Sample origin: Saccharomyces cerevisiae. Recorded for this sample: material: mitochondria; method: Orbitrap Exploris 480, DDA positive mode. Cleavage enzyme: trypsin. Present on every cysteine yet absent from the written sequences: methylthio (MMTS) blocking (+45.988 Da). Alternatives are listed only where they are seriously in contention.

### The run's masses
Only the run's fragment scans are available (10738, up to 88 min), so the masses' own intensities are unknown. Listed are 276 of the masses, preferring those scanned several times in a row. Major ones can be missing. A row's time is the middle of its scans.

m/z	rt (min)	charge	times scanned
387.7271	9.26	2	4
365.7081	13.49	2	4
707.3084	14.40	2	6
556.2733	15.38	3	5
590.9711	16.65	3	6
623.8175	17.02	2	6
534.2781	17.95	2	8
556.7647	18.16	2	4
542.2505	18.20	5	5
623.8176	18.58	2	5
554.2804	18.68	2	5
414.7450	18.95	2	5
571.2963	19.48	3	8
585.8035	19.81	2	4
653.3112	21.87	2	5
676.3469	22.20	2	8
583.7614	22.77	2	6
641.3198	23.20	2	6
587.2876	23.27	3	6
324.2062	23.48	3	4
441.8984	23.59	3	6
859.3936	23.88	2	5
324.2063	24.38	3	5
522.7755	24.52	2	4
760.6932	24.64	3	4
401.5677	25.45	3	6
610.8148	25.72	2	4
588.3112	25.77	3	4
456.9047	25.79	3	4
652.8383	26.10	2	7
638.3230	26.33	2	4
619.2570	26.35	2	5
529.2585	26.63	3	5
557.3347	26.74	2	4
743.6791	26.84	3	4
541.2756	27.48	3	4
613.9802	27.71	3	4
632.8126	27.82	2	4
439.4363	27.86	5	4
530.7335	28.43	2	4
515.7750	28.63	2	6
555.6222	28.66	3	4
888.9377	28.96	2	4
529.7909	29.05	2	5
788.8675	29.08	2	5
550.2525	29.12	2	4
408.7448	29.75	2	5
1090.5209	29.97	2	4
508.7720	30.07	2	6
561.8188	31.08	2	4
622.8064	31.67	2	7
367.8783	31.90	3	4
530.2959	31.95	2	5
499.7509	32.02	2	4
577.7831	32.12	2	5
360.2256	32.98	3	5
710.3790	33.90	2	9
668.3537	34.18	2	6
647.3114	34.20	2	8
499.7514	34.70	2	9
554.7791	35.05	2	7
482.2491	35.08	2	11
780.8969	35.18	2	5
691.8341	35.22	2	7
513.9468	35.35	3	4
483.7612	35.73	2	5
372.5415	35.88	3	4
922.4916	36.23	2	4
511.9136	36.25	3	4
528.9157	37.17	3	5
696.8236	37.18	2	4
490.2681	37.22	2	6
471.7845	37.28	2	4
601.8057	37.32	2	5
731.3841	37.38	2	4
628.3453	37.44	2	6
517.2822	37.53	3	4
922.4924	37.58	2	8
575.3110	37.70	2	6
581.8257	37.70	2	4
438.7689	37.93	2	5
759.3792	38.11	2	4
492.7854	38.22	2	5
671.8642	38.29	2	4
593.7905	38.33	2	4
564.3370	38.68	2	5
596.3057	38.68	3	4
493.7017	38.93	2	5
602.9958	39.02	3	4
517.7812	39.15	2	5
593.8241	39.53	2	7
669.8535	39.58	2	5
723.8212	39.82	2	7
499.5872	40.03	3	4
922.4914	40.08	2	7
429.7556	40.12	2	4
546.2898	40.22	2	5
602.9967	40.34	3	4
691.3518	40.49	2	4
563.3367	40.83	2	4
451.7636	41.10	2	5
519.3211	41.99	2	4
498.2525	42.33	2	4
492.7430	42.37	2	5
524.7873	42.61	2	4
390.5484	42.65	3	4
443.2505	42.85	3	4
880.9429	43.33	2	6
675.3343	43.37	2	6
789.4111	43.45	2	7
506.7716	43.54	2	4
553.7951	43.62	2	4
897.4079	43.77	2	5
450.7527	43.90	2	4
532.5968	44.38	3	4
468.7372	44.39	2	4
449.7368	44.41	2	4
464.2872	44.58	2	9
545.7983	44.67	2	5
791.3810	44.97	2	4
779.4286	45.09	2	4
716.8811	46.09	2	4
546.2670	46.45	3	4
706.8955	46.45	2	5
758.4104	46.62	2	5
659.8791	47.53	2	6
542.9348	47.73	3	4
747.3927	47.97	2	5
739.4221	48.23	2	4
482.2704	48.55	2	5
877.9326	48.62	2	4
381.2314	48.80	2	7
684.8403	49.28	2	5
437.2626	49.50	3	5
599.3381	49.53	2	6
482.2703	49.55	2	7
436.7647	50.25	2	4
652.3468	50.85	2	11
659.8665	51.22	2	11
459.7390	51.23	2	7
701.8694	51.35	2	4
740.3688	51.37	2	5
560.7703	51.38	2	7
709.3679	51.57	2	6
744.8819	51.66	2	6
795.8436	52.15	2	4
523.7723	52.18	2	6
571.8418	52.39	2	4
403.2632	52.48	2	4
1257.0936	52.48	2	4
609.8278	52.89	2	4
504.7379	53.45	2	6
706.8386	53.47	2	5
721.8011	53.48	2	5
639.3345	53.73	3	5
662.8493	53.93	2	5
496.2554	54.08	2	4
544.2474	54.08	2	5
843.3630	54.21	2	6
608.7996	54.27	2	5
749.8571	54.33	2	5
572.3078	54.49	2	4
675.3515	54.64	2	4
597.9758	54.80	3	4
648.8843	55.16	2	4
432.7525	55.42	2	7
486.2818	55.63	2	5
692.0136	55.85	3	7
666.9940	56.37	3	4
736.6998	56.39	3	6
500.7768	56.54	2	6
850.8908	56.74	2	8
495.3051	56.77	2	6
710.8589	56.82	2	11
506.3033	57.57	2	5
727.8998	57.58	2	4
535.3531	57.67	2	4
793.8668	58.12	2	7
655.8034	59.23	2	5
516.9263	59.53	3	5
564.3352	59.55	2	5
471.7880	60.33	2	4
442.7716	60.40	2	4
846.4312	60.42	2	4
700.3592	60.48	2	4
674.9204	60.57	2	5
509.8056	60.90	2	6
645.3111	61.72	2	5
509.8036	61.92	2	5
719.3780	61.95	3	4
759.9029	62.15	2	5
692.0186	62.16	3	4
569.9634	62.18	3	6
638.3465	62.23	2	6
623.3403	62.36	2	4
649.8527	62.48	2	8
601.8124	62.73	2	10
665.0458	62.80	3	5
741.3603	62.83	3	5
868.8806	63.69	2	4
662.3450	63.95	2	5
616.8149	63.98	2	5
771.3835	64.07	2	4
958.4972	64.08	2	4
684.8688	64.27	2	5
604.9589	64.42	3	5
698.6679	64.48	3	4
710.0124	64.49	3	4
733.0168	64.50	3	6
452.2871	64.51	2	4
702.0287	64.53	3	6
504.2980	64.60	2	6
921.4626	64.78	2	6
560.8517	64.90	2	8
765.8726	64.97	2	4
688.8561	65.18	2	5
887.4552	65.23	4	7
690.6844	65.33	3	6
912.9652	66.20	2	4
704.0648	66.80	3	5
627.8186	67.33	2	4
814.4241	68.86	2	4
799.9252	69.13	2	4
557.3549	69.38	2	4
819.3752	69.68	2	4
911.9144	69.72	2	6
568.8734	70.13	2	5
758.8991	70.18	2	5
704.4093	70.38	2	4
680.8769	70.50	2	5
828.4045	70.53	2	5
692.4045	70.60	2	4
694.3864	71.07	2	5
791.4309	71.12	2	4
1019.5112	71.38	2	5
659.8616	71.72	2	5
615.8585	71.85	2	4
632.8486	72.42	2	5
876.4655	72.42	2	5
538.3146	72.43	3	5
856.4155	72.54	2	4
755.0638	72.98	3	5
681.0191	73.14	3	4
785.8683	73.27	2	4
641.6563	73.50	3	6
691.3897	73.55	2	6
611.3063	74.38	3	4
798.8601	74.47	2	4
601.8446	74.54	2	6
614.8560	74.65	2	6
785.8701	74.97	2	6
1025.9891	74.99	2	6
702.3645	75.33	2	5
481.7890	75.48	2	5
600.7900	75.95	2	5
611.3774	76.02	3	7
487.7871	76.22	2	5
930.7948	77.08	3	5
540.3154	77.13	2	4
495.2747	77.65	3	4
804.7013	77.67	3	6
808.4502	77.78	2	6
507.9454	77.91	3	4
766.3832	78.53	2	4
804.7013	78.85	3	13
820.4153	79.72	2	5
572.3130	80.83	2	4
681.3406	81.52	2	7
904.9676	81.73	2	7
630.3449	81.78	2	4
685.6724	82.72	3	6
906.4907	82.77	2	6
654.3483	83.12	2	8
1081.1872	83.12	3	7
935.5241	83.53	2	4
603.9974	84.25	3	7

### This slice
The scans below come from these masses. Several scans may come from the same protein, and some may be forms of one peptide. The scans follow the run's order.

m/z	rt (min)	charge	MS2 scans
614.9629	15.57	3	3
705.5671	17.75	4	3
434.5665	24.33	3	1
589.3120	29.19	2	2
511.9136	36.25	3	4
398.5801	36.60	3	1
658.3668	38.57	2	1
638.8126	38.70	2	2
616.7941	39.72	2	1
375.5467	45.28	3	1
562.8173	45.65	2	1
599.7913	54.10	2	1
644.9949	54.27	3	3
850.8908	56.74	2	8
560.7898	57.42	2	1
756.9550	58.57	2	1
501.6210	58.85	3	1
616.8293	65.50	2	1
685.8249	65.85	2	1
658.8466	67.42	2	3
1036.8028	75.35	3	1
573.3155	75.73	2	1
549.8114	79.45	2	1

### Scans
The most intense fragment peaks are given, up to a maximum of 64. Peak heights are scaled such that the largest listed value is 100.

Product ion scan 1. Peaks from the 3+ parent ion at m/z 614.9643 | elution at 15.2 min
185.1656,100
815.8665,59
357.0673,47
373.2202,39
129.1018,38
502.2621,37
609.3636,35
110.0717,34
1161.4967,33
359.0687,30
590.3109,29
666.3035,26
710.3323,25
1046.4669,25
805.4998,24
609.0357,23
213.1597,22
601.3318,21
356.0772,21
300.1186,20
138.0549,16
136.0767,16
Explained peaks:
373.2202: y3
502.2621: y4
601.3318: y5
1046.4669: y9
1161.4967: y10
815.8665: y14²⁺
213.1597: b2
185.1656: a2
Sequence: IVPDEKDTDNDVEPTR
How sure: 0.90
Other possibilities: none
Source protein: Lon protease homolog, mitochondrial (PIM1, P36775)

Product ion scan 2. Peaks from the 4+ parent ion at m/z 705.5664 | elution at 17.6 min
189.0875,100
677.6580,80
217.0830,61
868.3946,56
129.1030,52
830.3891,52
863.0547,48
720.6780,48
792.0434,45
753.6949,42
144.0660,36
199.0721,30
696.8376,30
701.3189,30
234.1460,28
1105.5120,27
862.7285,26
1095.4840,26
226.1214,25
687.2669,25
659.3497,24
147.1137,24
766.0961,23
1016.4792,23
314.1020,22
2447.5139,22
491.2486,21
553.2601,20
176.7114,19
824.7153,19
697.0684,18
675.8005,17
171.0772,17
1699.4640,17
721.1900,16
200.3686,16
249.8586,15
Explained peaks:
147.1137: y1
234.1460: y2
491.2486: y5
1105.5120: y10
553.2601: y10²⁺
677.6580: y18³⁺
720.6780: y19³⁺
753.6949: y20³⁺
792.0434: y21³⁺
868.3946: y23³⁺
217.0830: b2
687.2669: b12²⁺
129.1030: y1-H2O
199.0721: b2-H2O
314.1020: b3-H2O
189.0875: a2
701.3189: precursor-NH3⁴⁺
Sequence: DTDNDVEPTRDDEIVNKDQEGEASK
How sure: 0.90
Other possibilities: none
Source protein: Lon protease homolog, mitochondrial (PIM1, P36775)

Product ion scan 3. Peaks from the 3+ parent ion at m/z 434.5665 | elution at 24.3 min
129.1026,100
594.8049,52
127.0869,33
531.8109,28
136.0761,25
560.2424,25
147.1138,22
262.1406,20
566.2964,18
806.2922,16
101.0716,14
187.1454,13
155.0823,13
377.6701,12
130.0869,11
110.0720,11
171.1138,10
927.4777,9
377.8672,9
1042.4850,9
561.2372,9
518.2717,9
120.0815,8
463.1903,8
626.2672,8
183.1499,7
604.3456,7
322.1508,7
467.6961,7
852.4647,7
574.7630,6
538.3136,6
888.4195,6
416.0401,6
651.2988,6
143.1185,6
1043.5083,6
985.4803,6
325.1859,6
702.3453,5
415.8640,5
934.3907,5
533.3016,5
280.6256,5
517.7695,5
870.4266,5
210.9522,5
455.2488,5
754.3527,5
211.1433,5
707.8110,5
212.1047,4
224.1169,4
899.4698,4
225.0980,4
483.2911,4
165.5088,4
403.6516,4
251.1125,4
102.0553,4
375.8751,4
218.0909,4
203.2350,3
Explained peaks:
147.1138: y1
262.1406: y2
651.2988: y5
517.7695: y8²⁺
566.2964: y9²⁺
377.8672: y9³⁺
594.8049: y10²⁺
171.1138: b2
129.1026: y1-H2O
130.0869: y1-NH3
143.1185: a2
325.1859: internal PNI
102.0553: E immonium
136.0761: Y immonium
Sequence: IGPNIRPYEDK
How sure: 0.99
Other possibilities: none
Source protein: Exocyst complex component SEC3 (SEC3, P33332)

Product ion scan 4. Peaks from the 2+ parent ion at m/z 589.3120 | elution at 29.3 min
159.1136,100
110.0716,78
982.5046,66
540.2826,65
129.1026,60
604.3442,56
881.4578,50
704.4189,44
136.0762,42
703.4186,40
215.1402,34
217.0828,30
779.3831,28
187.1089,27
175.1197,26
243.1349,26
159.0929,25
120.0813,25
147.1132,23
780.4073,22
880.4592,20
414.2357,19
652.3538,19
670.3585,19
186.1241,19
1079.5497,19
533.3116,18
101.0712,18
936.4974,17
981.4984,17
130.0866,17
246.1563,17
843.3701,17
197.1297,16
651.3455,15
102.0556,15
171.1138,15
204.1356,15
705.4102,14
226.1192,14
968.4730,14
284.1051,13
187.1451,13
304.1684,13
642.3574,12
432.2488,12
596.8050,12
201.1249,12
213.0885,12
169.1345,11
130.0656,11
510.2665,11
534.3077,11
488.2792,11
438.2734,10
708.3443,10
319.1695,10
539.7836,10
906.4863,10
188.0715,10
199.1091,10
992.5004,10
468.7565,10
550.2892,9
Explained peaks:
175.1197: y1
246.1563: y2
488.2792: y4
651.3455: y5
880.4592: y7
981.4984: y8
539.7836: y9²⁺
197.1297: b2
169.1345: a2
101.0712: Q immonium
102.0556: E immonium
136.0762: Y immonium
Sequence: VPTTQYLEAR
How sure: 0.90
Other possibilities: none
Source protein: Protein SUE1, mitochondrial (SUE1, Q06524)

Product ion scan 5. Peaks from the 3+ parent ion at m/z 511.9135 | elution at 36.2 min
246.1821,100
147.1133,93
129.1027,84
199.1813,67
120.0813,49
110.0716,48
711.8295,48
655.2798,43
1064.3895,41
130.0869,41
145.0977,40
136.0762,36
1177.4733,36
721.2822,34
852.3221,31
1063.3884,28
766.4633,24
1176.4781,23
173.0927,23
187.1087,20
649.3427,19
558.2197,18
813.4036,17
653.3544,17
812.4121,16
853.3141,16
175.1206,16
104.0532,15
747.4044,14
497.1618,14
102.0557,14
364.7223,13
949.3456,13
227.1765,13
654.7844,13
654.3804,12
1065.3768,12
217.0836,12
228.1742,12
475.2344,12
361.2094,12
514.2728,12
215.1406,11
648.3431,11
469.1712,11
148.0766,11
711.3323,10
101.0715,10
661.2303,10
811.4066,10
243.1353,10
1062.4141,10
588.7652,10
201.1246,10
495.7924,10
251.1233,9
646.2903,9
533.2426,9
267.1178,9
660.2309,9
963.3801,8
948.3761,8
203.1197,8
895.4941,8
Explained peaks:
147.1133: y1
246.1821: y2
361.2094: y3
648.3431: y6
811.4066: y7
227.1765: b2
129.1027: y1-H2O
130.0869: y1-NH3
199.1813: a2
497.1618: internal DEDH
102.0557: E immonium
104.0532: M immonium
110.0716: H immonium
136.0762: Y immonium
Sequence: ILDEDHYGMVDVK
How sure: 0.99
Other possibilities: none
Source protein: Lon protease homolog, mitochondrial (PIM1, P36775)

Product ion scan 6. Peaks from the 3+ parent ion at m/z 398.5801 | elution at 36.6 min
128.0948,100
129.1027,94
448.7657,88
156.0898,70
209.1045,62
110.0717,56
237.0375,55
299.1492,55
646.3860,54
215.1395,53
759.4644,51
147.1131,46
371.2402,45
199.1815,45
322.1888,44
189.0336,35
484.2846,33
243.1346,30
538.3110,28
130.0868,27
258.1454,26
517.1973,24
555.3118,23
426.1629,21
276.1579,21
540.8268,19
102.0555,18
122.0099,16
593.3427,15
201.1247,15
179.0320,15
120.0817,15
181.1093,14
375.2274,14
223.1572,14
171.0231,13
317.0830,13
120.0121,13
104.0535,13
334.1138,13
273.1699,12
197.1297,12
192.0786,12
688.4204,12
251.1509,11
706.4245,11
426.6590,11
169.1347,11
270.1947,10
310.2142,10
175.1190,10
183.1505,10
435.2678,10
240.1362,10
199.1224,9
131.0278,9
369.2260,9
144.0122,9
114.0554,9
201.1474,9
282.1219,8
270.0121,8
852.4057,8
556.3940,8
Explained peaks:
147.1131: y1
276.1579: y2
375.2274: y3
646.3860: y6
759.4644: y7
448.7657: y8²⁺
484.2846: y9²⁺
540.8268: y10²⁺
435.2678: b4
706.4245: b7
129.1027: y1-H2O
130.0868: y1-NH3
258.1454: y2-H2O
688.4204: b7-H2O
199.1815: a2
322.1888: internal LAH
102.0555: E immonium
110.0717: H immonium
Sequence: LLAHIGTLVEK
How sure: 0.99
Other possibilities: none
Source protein: Acyl-coenzyme A oxidase (POX1, P13711)

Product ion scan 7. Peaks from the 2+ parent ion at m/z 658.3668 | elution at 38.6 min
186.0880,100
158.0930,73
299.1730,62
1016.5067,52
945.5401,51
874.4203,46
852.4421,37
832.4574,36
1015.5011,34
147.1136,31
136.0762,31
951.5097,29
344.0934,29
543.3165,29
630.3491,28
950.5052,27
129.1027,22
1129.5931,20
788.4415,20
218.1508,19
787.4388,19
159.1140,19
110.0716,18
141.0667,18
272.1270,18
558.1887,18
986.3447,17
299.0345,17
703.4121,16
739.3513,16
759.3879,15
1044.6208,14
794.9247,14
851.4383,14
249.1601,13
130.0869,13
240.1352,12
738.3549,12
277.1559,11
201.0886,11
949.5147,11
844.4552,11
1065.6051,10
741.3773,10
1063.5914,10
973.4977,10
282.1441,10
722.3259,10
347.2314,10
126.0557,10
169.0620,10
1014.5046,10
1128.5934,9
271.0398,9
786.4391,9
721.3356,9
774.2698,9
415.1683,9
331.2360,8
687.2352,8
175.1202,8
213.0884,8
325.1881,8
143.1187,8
Explained peaks:
175.1202: y1
703.4121: y6
832.4574: y7
945.5401: y8
1044.6208: y9
201.0886: b2
272.1270: b3
158.0930: y1-NH3
Sequence: EAAVIETQLVSR
How sure: 0.98
Other possibilities: none
Source protein: Exocyst complex component SEC3 (SEC3, P33332)

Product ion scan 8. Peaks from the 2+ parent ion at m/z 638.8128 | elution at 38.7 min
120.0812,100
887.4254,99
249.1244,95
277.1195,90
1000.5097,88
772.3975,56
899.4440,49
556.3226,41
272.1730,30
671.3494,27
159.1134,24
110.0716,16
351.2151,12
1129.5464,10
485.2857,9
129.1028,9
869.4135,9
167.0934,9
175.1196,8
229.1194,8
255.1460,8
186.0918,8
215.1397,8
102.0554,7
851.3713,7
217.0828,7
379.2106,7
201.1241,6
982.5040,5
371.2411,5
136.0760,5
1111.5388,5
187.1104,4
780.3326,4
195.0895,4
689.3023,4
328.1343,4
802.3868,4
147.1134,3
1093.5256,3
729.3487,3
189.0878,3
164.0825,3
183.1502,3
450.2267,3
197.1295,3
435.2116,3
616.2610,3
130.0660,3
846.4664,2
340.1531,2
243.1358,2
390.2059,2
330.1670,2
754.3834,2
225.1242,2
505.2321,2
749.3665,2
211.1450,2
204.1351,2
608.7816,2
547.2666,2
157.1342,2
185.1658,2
Explained peaks:
175.1196: y1
272.1730: y2
371.2411: y3
485.2857: y4
556.3226: y5
671.3494: y6
772.3975: y7
887.4254: y8
1000.5097: y9
1129.5464: y10
277.1195: b2
390.2059: b3
505.2321: b4
255.1460: y2-NH3
754.3834: y7-H2O
869.4135: y8-H2O
435.2116: y8-H2O²⁺
982.5040: y9-H2O
1111.5388: y10-H2O
249.1244: a2
189.0878: internal DT-CO
197.1295: internal VP
201.1241: internal ID-CO
215.1397: internal EI-CO
217.0828: internal DT
225.1242: internal EI-H2O
229.1194: internal ID
243.1358: internal EI
330.1670: internal IDT
102.0554: E immonium
120.0812: F immonium
Sequence: FEIDTDANVPR
How sure: 0.99
Other possibilities: none
Source protein: ATP synthase subunit gamma, mitochondrial (ATP3, P38077)

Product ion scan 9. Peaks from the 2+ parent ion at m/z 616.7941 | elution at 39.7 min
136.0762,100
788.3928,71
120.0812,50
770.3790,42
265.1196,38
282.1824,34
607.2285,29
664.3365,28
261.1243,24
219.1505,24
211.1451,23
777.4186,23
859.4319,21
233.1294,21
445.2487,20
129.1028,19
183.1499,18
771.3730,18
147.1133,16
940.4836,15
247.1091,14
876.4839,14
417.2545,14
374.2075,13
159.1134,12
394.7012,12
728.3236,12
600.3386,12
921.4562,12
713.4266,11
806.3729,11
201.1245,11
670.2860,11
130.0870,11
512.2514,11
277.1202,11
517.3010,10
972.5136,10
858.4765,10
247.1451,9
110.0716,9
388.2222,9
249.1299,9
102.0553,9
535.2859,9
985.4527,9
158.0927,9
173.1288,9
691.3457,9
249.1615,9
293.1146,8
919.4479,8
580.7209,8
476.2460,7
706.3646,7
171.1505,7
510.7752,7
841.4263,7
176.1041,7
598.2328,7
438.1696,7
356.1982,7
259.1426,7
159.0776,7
Explained peaks:
147.1133: y1
517.3010: y4
664.3365: y5
777.4186: y6
940.4836: y7
293.1146: b2
129.1028: y1-H2O
130.0870: y1-NH3
600.3386: y5-CH4SO
713.4266: y6-CH4SO
876.4839: y7-CH4SO
438.1696: b3-H2O
102.0553: a1
265.1196: a2
136.0762: Y immonium
Sequence: EYYLM[Oxidation]EQLK
How sure: 0.99
Other possibilities: none
Source protein: Lon protease homolog, mitochondrial (PIM1, P36775)

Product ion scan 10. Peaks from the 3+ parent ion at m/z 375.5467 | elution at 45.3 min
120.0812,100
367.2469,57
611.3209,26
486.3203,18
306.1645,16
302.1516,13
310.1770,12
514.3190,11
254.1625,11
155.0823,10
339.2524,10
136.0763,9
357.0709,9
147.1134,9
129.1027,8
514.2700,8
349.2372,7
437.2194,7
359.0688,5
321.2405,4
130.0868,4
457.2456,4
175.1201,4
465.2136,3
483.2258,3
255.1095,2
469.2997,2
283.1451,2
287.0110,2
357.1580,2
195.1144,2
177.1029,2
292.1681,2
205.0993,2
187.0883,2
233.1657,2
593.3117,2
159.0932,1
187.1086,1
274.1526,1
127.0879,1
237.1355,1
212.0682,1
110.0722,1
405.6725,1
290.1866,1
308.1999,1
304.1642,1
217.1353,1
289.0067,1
Explained peaks:
147.1134: y1
310.1770: y2
457.2456: y3
514.2700: y4
611.3209: y5
306.1645: y5²⁺
254.1625: b2
367.2469: b3
514.3190: b4
129.1027: y1-H2O
130.0868: y1-NH3
292.1681: y2-H2O
237.1355: b2-NH3
349.2372: b3-H2O
175.1201: b3-H2O²⁺
339.2524: a3
486.3203: a4
127.0879: internal PG-CO
155.0823: internal PG
177.1029: internal GF-CO
205.0993: internal GF
302.1516: internal FPG
465.2136: internal PGFY
120.0812: F immonium
136.0763: Y immonium
Sequence: RPLFPGFYK
How sure: 0.99
Other possibilities: none
Source protein: Lon protease homolog, mitochondrial (PIM1, P36775)

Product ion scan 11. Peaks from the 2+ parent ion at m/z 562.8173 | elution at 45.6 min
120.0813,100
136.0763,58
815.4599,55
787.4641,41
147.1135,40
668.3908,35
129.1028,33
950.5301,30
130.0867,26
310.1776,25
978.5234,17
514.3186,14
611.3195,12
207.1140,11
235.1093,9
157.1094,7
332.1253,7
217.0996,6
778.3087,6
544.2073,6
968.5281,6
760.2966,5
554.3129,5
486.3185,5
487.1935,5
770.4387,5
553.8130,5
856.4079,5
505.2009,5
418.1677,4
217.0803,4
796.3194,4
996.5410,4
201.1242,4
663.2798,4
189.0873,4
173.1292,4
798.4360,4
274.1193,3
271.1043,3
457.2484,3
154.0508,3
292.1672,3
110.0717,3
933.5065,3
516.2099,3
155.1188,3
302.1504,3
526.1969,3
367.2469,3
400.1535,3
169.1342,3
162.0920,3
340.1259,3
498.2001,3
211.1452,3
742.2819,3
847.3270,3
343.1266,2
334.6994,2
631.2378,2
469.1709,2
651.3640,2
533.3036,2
Same neutral mass as scan 10, at another charge and at about the same time. Shared peaks include that scan's b3, b4, y1, y2, y3 and y5.
Explained peaks:
147.1135: y1
310.1776: y2
457.2484: y3
611.3195: y5
968.5281: y8
367.2469: b3
514.3186: b4
668.3908: b6
334.6994: b6²⁺
815.4599: b7
978.5234: b8
129.1028: y1-H2O
130.0867: y1-NH3
292.1672: y2-H2O
651.3640: b6-NH3
798.4360: b7-NH3
486.3185: a4
787.4641: a7
950.5301: a8
553.8130: precursor-H2O²⁺
211.1452: internal PL
302.1504: internal FPG
120.0813: F immonium
136.0763: Y immonium
554.3129: precursor-H2O²⁺ isotope
Sequence: RPLFPGFYK
How sure: 0.99
Other possibilities: none
Source protein: Lon protease homolog, mitochondrial (PIM1, P36775)

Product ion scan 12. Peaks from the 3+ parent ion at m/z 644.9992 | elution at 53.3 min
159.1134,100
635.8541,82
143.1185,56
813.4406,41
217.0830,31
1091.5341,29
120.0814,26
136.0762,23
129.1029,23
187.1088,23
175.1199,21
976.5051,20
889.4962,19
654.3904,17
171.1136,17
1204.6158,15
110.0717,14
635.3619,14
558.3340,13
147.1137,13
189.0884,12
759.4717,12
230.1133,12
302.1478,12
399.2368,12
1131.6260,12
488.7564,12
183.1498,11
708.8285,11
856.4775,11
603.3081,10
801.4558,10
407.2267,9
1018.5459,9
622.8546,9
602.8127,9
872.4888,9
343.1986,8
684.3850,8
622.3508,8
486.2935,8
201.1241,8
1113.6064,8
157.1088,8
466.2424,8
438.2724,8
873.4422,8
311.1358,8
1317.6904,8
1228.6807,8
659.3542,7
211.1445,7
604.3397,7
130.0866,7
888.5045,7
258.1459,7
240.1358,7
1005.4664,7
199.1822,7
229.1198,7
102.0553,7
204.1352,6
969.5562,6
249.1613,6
Explained peaks:
175.1199: y1
466.2424: y3
603.3081: y4
813.4406: y6
407.2267: y6²⁺
976.5051: y7
488.7564: y7²⁺
1091.5341: y8
1204.6158: y9
602.8127: y9²⁺
1317.6904: y10
659.3542: y10²⁺
171.1136: b2
258.1459: b3
157.1088: y1-H2O
240.1358: b3-H2O
143.1185: a2
343.1986: internal TQL
102.0553: E immonium
110.0717: H immonium
136.0762: Y immonium
Sequence: GLSETQLIDYPLHQYR
How sure: 0.99
Other possibilities: none
Source protein: Acyl-coenzyme A oxidase (POX1, P13711)

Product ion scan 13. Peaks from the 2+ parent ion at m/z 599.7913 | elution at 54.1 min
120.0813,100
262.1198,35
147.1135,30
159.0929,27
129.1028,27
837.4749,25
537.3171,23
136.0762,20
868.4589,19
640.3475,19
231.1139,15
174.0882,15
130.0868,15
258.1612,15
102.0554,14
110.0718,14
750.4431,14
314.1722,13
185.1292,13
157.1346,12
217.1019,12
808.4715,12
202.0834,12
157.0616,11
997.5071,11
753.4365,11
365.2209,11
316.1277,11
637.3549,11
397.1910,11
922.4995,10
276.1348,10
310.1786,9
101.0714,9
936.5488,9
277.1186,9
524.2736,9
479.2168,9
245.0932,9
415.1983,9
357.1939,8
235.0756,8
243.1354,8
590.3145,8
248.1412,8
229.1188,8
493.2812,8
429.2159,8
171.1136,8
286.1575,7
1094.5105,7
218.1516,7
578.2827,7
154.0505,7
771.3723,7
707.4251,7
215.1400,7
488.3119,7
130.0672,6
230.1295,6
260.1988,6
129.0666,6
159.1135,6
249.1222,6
Explained peaks:
147.1135: y1
218.1516: y2
365.2209: y3
493.2812: y4
640.3475: y5
753.4365: y6
868.4589: y7
997.5071: y8
202.0834: b2
129.1028: y1-H2O
130.0868: y1-NH3
174.0882: a2
101.0714: Q immonium
102.0554: E immonium
120.0813: F immonium
Sequence: NSEDLFQFAK
How sure: 0.99
Other possibilities: none
Source protein: Exocyst complex component SEC3 (SEC3, P33332)
Likely co-fragmented peptide: FNVSYVEVIK, 2+, precursor 599.33. Ions: y2 260.1988, b2 262.1198, y4 488.3119, y6 750.4431, y7 837.4749, y8 936.5488

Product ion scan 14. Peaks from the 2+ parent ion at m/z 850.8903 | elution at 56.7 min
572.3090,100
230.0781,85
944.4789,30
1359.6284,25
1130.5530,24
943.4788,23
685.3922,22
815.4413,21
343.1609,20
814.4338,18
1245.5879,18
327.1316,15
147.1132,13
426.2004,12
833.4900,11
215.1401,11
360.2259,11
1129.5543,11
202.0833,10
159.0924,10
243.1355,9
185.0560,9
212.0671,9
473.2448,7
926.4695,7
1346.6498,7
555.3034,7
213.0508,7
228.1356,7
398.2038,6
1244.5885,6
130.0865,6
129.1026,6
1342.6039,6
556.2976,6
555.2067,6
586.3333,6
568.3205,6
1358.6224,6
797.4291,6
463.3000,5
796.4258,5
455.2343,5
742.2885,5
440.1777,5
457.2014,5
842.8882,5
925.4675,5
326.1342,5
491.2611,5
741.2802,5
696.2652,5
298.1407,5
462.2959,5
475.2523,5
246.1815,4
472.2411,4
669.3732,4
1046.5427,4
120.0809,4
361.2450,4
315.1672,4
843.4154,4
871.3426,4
Explained peaks:
147.1132: y1
246.1815: y2
360.2259: y3
475.2523: y4
572.3090: y5
685.3922: y6
814.4338: y7
943.4788: y8
472.2411: y8²⁺
1129.5543: y9
1244.5885: y10
1358.6224: y11
230.0781: b2
343.1609: b3
457.2014: b4
129.1026: y1-H2O
130.0865: y1-NH3
796.4258: y7-H2O
925.4675: y8-H2O
212.0671: b2-H2O
213.0508: b2-NH3
326.1342: b3-NH3
440.1777: b4-NH3
555.2067: b5-NH3
741.2802: b6-NH3
202.0833: a2
315.1672: a3
215.1401: internal EL-CO
228.1356: internal NL
243.1355: internal EL
327.1316: internal PDN
426.2004: internal PDNV
159.0924: W immonium
797.4291: y7-H2O isotope
Sequence: DNLNDWEELPDNVK
How sure: 0.99
Other possibilities: none
Source protein: Lon protease homolog, mitochondrial (PIM1, P36775)

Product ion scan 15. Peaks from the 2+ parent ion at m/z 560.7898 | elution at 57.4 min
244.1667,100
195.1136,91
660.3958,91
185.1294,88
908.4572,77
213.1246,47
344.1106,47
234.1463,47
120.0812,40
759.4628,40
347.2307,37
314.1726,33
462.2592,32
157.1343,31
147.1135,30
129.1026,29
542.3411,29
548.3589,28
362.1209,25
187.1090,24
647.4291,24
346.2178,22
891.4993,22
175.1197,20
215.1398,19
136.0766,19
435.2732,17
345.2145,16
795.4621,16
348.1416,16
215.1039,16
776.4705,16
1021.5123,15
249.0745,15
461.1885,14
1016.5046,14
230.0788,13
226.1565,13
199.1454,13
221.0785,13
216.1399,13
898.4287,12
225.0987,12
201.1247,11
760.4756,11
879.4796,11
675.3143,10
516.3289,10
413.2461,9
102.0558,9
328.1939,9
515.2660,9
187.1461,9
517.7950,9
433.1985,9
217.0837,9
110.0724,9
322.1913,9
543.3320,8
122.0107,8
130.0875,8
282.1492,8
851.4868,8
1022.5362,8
Explained peaks:
175.1197: y1
322.1913: y2
435.2732: y3
548.3589: y4
647.4291: y5
776.4705: y6
891.4993: y7
230.0788: b2
102.0558: E immonium
120.0812: F immonium
Sequence: NDDEVILFR
How sure: 0.90
Other possibilities: none
Source protein: 10 kDa heat shock protein, mitochondrial (HSP10, P38910)

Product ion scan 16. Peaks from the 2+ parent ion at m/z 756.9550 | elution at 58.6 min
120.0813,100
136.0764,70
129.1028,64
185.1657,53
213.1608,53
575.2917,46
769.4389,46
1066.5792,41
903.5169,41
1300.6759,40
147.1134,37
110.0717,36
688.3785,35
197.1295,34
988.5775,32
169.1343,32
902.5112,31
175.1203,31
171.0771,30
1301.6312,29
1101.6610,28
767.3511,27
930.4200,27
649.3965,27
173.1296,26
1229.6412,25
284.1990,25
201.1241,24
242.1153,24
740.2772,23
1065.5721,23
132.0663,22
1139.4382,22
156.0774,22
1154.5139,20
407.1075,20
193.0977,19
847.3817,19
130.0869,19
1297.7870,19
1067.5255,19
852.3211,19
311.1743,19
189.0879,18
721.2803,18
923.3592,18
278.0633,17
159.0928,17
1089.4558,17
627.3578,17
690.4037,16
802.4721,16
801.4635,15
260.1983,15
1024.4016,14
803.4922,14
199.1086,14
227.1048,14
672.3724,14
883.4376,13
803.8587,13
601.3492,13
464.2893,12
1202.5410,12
Explained peaks:
147.1134: y1
260.1983: y2
690.4037: y6
803.4922: y7
988.5775: y9
1101.6610: y10
1297.7870: y12
649.3965: y12²⁺
627.3578: b12²⁺
129.1028: y1-H2O
130.0869: y1-NH3
199.1086: b2-NH3
Sequence: KSPVINALTSEILK
How sure: 0.90
Other possibilities: none
Source protein: Lon protease homolog, mitochondrial (PIM1, P36775)

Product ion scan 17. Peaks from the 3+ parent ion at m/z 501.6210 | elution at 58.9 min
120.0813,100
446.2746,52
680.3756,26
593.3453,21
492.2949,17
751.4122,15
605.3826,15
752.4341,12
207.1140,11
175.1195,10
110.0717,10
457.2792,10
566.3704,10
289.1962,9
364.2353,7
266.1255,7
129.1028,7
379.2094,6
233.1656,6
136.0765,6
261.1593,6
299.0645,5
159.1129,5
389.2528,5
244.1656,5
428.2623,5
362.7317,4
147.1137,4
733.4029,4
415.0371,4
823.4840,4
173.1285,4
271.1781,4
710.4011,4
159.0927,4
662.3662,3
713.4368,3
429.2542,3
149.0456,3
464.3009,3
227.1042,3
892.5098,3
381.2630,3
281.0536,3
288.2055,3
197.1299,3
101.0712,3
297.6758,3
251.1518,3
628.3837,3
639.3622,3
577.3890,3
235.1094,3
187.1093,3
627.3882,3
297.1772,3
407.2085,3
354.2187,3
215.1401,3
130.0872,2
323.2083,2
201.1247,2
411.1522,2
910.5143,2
Explained peaks:
175.1195: y1
288.2055: y2
389.2528: y3
446.2746: y4
593.3453: y5
297.1772: y5²⁺
680.3756: y6
751.4122: y7
364.2353: b3
492.2949: b4
605.3826: b5
823.4840: b7
910.5143: b8
271.1781: y2-NH3
428.2623: y4-H2O
662.3662: y6-H2O
733.4029: y7-H2O
892.5098: b8-H2O
464.3009: a4
197.1299: internal TI-H2O
207.1140: internal SF-CO
215.1401: internal TI
233.1656: internal IF-CO
235.1094: internal SF
251.1518: internal LH
261.1593: internal IF
266.1255: internal HQ
379.2094: internal LHQ
101.0712: Q immonium
110.0717: H immonium
120.0813: F immonium
Sequence: ILHQIFASFGTIR
How sure: 0.99
Other possibilities: none
Source protein: Mitochondrial MRF1 N(5)-glutamine methyltransferase MTQ1 (MTQ1, P53944)

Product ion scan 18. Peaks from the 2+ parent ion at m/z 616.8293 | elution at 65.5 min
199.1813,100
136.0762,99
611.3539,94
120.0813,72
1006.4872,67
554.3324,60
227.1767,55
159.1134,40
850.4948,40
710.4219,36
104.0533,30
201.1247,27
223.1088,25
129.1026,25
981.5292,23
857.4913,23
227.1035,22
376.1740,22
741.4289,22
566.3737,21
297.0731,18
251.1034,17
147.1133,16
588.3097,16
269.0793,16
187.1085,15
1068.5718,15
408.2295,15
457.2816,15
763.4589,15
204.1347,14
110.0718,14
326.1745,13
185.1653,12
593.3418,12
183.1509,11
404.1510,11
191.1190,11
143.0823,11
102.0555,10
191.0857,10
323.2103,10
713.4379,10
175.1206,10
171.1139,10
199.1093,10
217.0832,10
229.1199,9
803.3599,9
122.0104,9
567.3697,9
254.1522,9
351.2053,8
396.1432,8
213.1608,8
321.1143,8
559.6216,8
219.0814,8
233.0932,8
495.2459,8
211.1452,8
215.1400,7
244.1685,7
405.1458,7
Explained peaks:
147.1133: y1
204.1347: y2
457.2816: y5
554.3324: y6
611.3539: y7
710.4219: y8
857.4913: y9
1006.4872: y10
227.1767: b2
376.1740: b3
129.1026: y1-H2O
187.1085: y2-NH3
199.1813: a2
254.1522: internal VGP
269.0793: internal CF-CO
297.0731: internal CF
351.2053: internal VGPP
396.1432: internal CFV
120.0813: F immonium
Sequence: IICFVGPPGVGK
How sure: 0.99
Other possibilities: none
Source protein: Lon protease homolog, mitochondrial (PIM1, P36775)

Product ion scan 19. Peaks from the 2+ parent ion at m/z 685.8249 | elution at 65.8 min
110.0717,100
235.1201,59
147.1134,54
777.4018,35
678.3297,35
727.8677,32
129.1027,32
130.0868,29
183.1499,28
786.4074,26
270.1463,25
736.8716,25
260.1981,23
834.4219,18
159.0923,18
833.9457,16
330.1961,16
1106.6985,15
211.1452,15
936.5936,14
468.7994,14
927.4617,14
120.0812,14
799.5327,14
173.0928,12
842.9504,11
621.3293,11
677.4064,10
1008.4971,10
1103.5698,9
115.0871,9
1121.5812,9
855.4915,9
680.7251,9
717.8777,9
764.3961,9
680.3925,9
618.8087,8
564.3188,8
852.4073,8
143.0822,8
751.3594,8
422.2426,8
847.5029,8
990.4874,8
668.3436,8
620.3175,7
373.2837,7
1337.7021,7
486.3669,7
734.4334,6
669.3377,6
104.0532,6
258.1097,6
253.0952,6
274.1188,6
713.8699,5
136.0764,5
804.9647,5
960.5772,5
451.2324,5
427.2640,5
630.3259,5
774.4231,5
Explained peaks:
147.1134: y1
422.2426: y3
764.3961: y6
927.4617: y7
143.0822: b2
258.1097: b3
129.1027: y1-H2O
130.0868: y1-NH3
115.0871: a2
120.0812: F immonium
136.0764: Y immonium
159.0923: W immonium
Sequence: AADWYNDIFQK
How sure: 0.99
Other possibilities: none
Source protein: Lon protease homolog, mitochondrial (PIM1, P36775)

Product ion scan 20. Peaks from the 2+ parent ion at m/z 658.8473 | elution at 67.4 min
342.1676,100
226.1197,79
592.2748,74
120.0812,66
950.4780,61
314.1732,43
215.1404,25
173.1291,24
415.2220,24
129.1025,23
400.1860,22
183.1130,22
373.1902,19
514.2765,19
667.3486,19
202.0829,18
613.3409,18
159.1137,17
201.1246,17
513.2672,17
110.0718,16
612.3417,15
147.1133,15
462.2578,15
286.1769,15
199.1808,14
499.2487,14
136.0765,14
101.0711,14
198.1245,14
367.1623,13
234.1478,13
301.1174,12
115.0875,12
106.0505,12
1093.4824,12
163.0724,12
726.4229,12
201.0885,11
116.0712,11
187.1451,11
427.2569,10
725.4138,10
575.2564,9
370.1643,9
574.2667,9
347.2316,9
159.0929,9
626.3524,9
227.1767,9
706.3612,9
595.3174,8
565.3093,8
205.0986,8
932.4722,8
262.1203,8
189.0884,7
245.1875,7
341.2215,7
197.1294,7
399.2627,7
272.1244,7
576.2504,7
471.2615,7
Explained peaks:
106.0505: y1
163.0724: y2
367.1623: y4
592.2748: y6
272.1244: b3
400.1860: b4
499.2487: b5
612.3417: b6
725.4138: b7
202.0829: y3-H2O
574.2667: y6-H2O
575.2564: y6-NH3
595.3174: b6-NH3
129.1025: a2
471.2615: a5
262.1203: internal FGG
301.1174: internal GDQ
341.2215: internal QVL
373.1902: internal PQF
101.0711: Q immonium
120.0812: F immonium
Sequence: VGDQVLIPQFGGS
How sure: 0.99
Other possibilities: none
Source protein: 10 kDa heat shock protein, mitochondrial (HSP10, P38910)

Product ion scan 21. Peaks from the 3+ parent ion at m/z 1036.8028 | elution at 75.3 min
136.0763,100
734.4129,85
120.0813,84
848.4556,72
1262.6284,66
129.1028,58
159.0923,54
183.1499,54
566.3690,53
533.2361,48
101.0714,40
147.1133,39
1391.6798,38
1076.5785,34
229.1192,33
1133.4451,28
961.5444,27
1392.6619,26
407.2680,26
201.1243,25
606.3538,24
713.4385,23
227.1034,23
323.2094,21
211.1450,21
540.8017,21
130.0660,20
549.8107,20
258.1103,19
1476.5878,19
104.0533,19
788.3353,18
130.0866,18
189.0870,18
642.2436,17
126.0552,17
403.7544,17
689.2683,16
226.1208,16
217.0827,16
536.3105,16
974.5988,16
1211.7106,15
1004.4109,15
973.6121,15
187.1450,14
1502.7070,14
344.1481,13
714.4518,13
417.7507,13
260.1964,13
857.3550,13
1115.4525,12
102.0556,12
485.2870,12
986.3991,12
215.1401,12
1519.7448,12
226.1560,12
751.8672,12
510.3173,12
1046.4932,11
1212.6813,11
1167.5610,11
Explained peaks:
147.1133: y1
260.1964: y2
407.2680: y3
536.3105: y4
734.4129: y6
848.4556: y7
961.5444: y8
1076.5785: y9
1262.6284: y11
1391.6798: y12
1519.7448: y13
229.1192: b2
788.3353: b7
1004.4109: b9
1133.4451: b10
1476.5878: b13
129.1028: y1-H2O
130.0866: y1-NH3
1502.7070: y13-NH3
751.8672: y13-NH3²⁺
857.3550: b8-H2O
986.3991: b9-H2O
1115.4525: b10-H2O
201.1243: a2
189.0870: internal ES-CO
217.0827: internal ES
258.1103: internal QE
344.1481: internal LDD
101.0714: Q immonium
102.0556: E immonium
120.0813: F immonium
Sequence: VEATEEESEELDDIQEGEDINPTEFLK
How sure: 0.99
Other possibilities: none
Source protein: Lon protease homolog, mitochondrial (PIM1, P36775)

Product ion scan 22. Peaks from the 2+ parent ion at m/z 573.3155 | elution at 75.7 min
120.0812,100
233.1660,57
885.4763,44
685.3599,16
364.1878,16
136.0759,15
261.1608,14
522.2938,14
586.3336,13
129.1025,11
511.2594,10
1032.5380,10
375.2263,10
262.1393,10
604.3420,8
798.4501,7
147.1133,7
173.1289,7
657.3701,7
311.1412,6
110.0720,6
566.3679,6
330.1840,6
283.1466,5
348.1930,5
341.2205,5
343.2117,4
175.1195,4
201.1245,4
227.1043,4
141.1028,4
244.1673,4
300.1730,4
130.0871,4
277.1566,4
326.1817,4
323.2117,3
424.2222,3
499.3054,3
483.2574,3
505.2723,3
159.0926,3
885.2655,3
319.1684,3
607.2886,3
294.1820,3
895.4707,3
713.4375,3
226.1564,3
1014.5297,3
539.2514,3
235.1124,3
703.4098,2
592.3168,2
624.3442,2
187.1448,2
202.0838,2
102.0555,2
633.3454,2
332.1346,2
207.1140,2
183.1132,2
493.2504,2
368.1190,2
Explained peaks:
147.1133: y1
262.1393: y2
375.2263: y3
522.2938: y4
685.3599: y5
798.4501: y6
885.4763: y7
1032.5380: y8
261.1608: b2
348.1930: b3
624.3442: b5
129.1025: y1-H2O
130.0871: y1-NH3
505.2723: y4-NH3
1014.5297: y8-H2O
330.1840: b3-H2O
233.1660: a2
173.1289: internal SL-CO
183.1132: internal SL-H2O
201.1245: internal SL
277.1566: internal LY
283.1466: internal YF-CO
311.1412: internal YF
364.1878: internal SLY
424.2222: internal LYF
511.2594: internal FSLY
539.2514: internal YFID
120.0812: F immonium
136.0759: Y immonium
Sequence: LFSLYFIDK
How sure: 0.99
Other possibilities: none
Source protein: Acyl-coenzyme A oxidase (POX1, P13711)

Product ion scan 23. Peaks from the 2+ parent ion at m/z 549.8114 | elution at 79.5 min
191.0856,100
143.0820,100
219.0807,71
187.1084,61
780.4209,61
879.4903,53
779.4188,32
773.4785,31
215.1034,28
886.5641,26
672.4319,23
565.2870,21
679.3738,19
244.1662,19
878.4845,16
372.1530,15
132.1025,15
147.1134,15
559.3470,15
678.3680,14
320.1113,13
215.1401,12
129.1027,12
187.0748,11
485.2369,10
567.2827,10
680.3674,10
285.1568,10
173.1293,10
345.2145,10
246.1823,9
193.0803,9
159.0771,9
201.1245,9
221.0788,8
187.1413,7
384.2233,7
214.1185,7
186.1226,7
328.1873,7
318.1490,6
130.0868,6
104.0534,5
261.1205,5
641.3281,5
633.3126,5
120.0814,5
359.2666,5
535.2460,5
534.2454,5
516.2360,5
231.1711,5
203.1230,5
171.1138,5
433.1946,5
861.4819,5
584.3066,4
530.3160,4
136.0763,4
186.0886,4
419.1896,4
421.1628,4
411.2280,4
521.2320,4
Explained peaks:
147.1134: y1
246.1823: y2
187.1084: b2
318.1490: b3
129.1027: y1-H2O
130.0868: y1-NH3
104.0534: M immonium
Sequence: SVMHLERVK
How sure: 0.85
Other possibilities: something else (0.15)
Source protein: AAA ATPase (SAP1, A6ZQZ7)

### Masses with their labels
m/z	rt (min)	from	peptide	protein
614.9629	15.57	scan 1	IVPDEKDTDNDVEPTR	PIM1
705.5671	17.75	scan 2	DTDNDVEPTRDDEIVNKDQEGEASK	PIM1
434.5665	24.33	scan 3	IGPNIRPYEDK	SEC3
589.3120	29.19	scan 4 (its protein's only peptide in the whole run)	VPTTQYLEAR	SUE1 (rests on one peptide)
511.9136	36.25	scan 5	ILDEDHYGMVDVK	PIM1
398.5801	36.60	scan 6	LLAHIGTLVEK	POX1
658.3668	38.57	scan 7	EAAVIETQLVSR	SEC3
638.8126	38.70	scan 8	FEIDTDANVPR	ATP3
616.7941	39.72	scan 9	EYYLM[Oxidation]EQLK	PIM1
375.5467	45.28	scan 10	RPLFPGFYK	PIM1
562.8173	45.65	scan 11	RPLFPGFYK	PIM1
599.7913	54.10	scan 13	NSEDLFQFAK	SEC3
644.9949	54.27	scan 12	GLSETQLIDYPLHQYR	POX1
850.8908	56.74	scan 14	DNLNDWEELPDNVK	PIM1
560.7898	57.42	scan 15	NDDEVILFR	HSP10
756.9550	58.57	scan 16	KSPVINALTSEILK	PIM1
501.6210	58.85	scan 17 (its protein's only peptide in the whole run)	ILHQIFASFGTIR	MTQ1 (rests on one peptide)
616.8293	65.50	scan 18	IICFVGPPGVGK	PIM1
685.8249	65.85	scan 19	AADWYNDIFQK	PIM1
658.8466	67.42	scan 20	VGDQVLIPQFGGS	HSP10
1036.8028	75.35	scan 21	VEATEEESEELDDIQEGEDINPTEFLK	PIM1
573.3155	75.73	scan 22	LFSLYFIDK	POX1
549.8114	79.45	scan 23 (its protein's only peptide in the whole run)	SVMHLERVK	SAP1 (rests on one peptide)

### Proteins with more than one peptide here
- Scans 1, 2, 5, 9, 10, 11, 14, 16, 18, 19 and 21: 10 peptides of Lon protease homolog, mitochondrial (PIM1, P36775). These scans cover residues 113-143, 190-198, 345-371, 391-404, 503-511, 595-607, 627-638, 1075-1088 and 1095-1105 of its 1133 residues.
- Scans 3, 7 and 13: 3 peptides of Exocyst complex component SEC3 (SEC3, P33332). These scans cover residues 670-680, 984-995 and 1092-1101 of its 1336 residues.
- Scans 6, 12 and 22: 3 peptides of Acyl-coenzyme A oxidase (POX1, P13711). These scans cover residues 371-386, 561-571 and 624-632 of its 748 residues.
- Scans 15 and 20: 2 peptides of 10 kDa heat shock protein, mitochondrial (HSP10, P38910). These scans cover residues 69-81 and 87-95 of its 106 residues.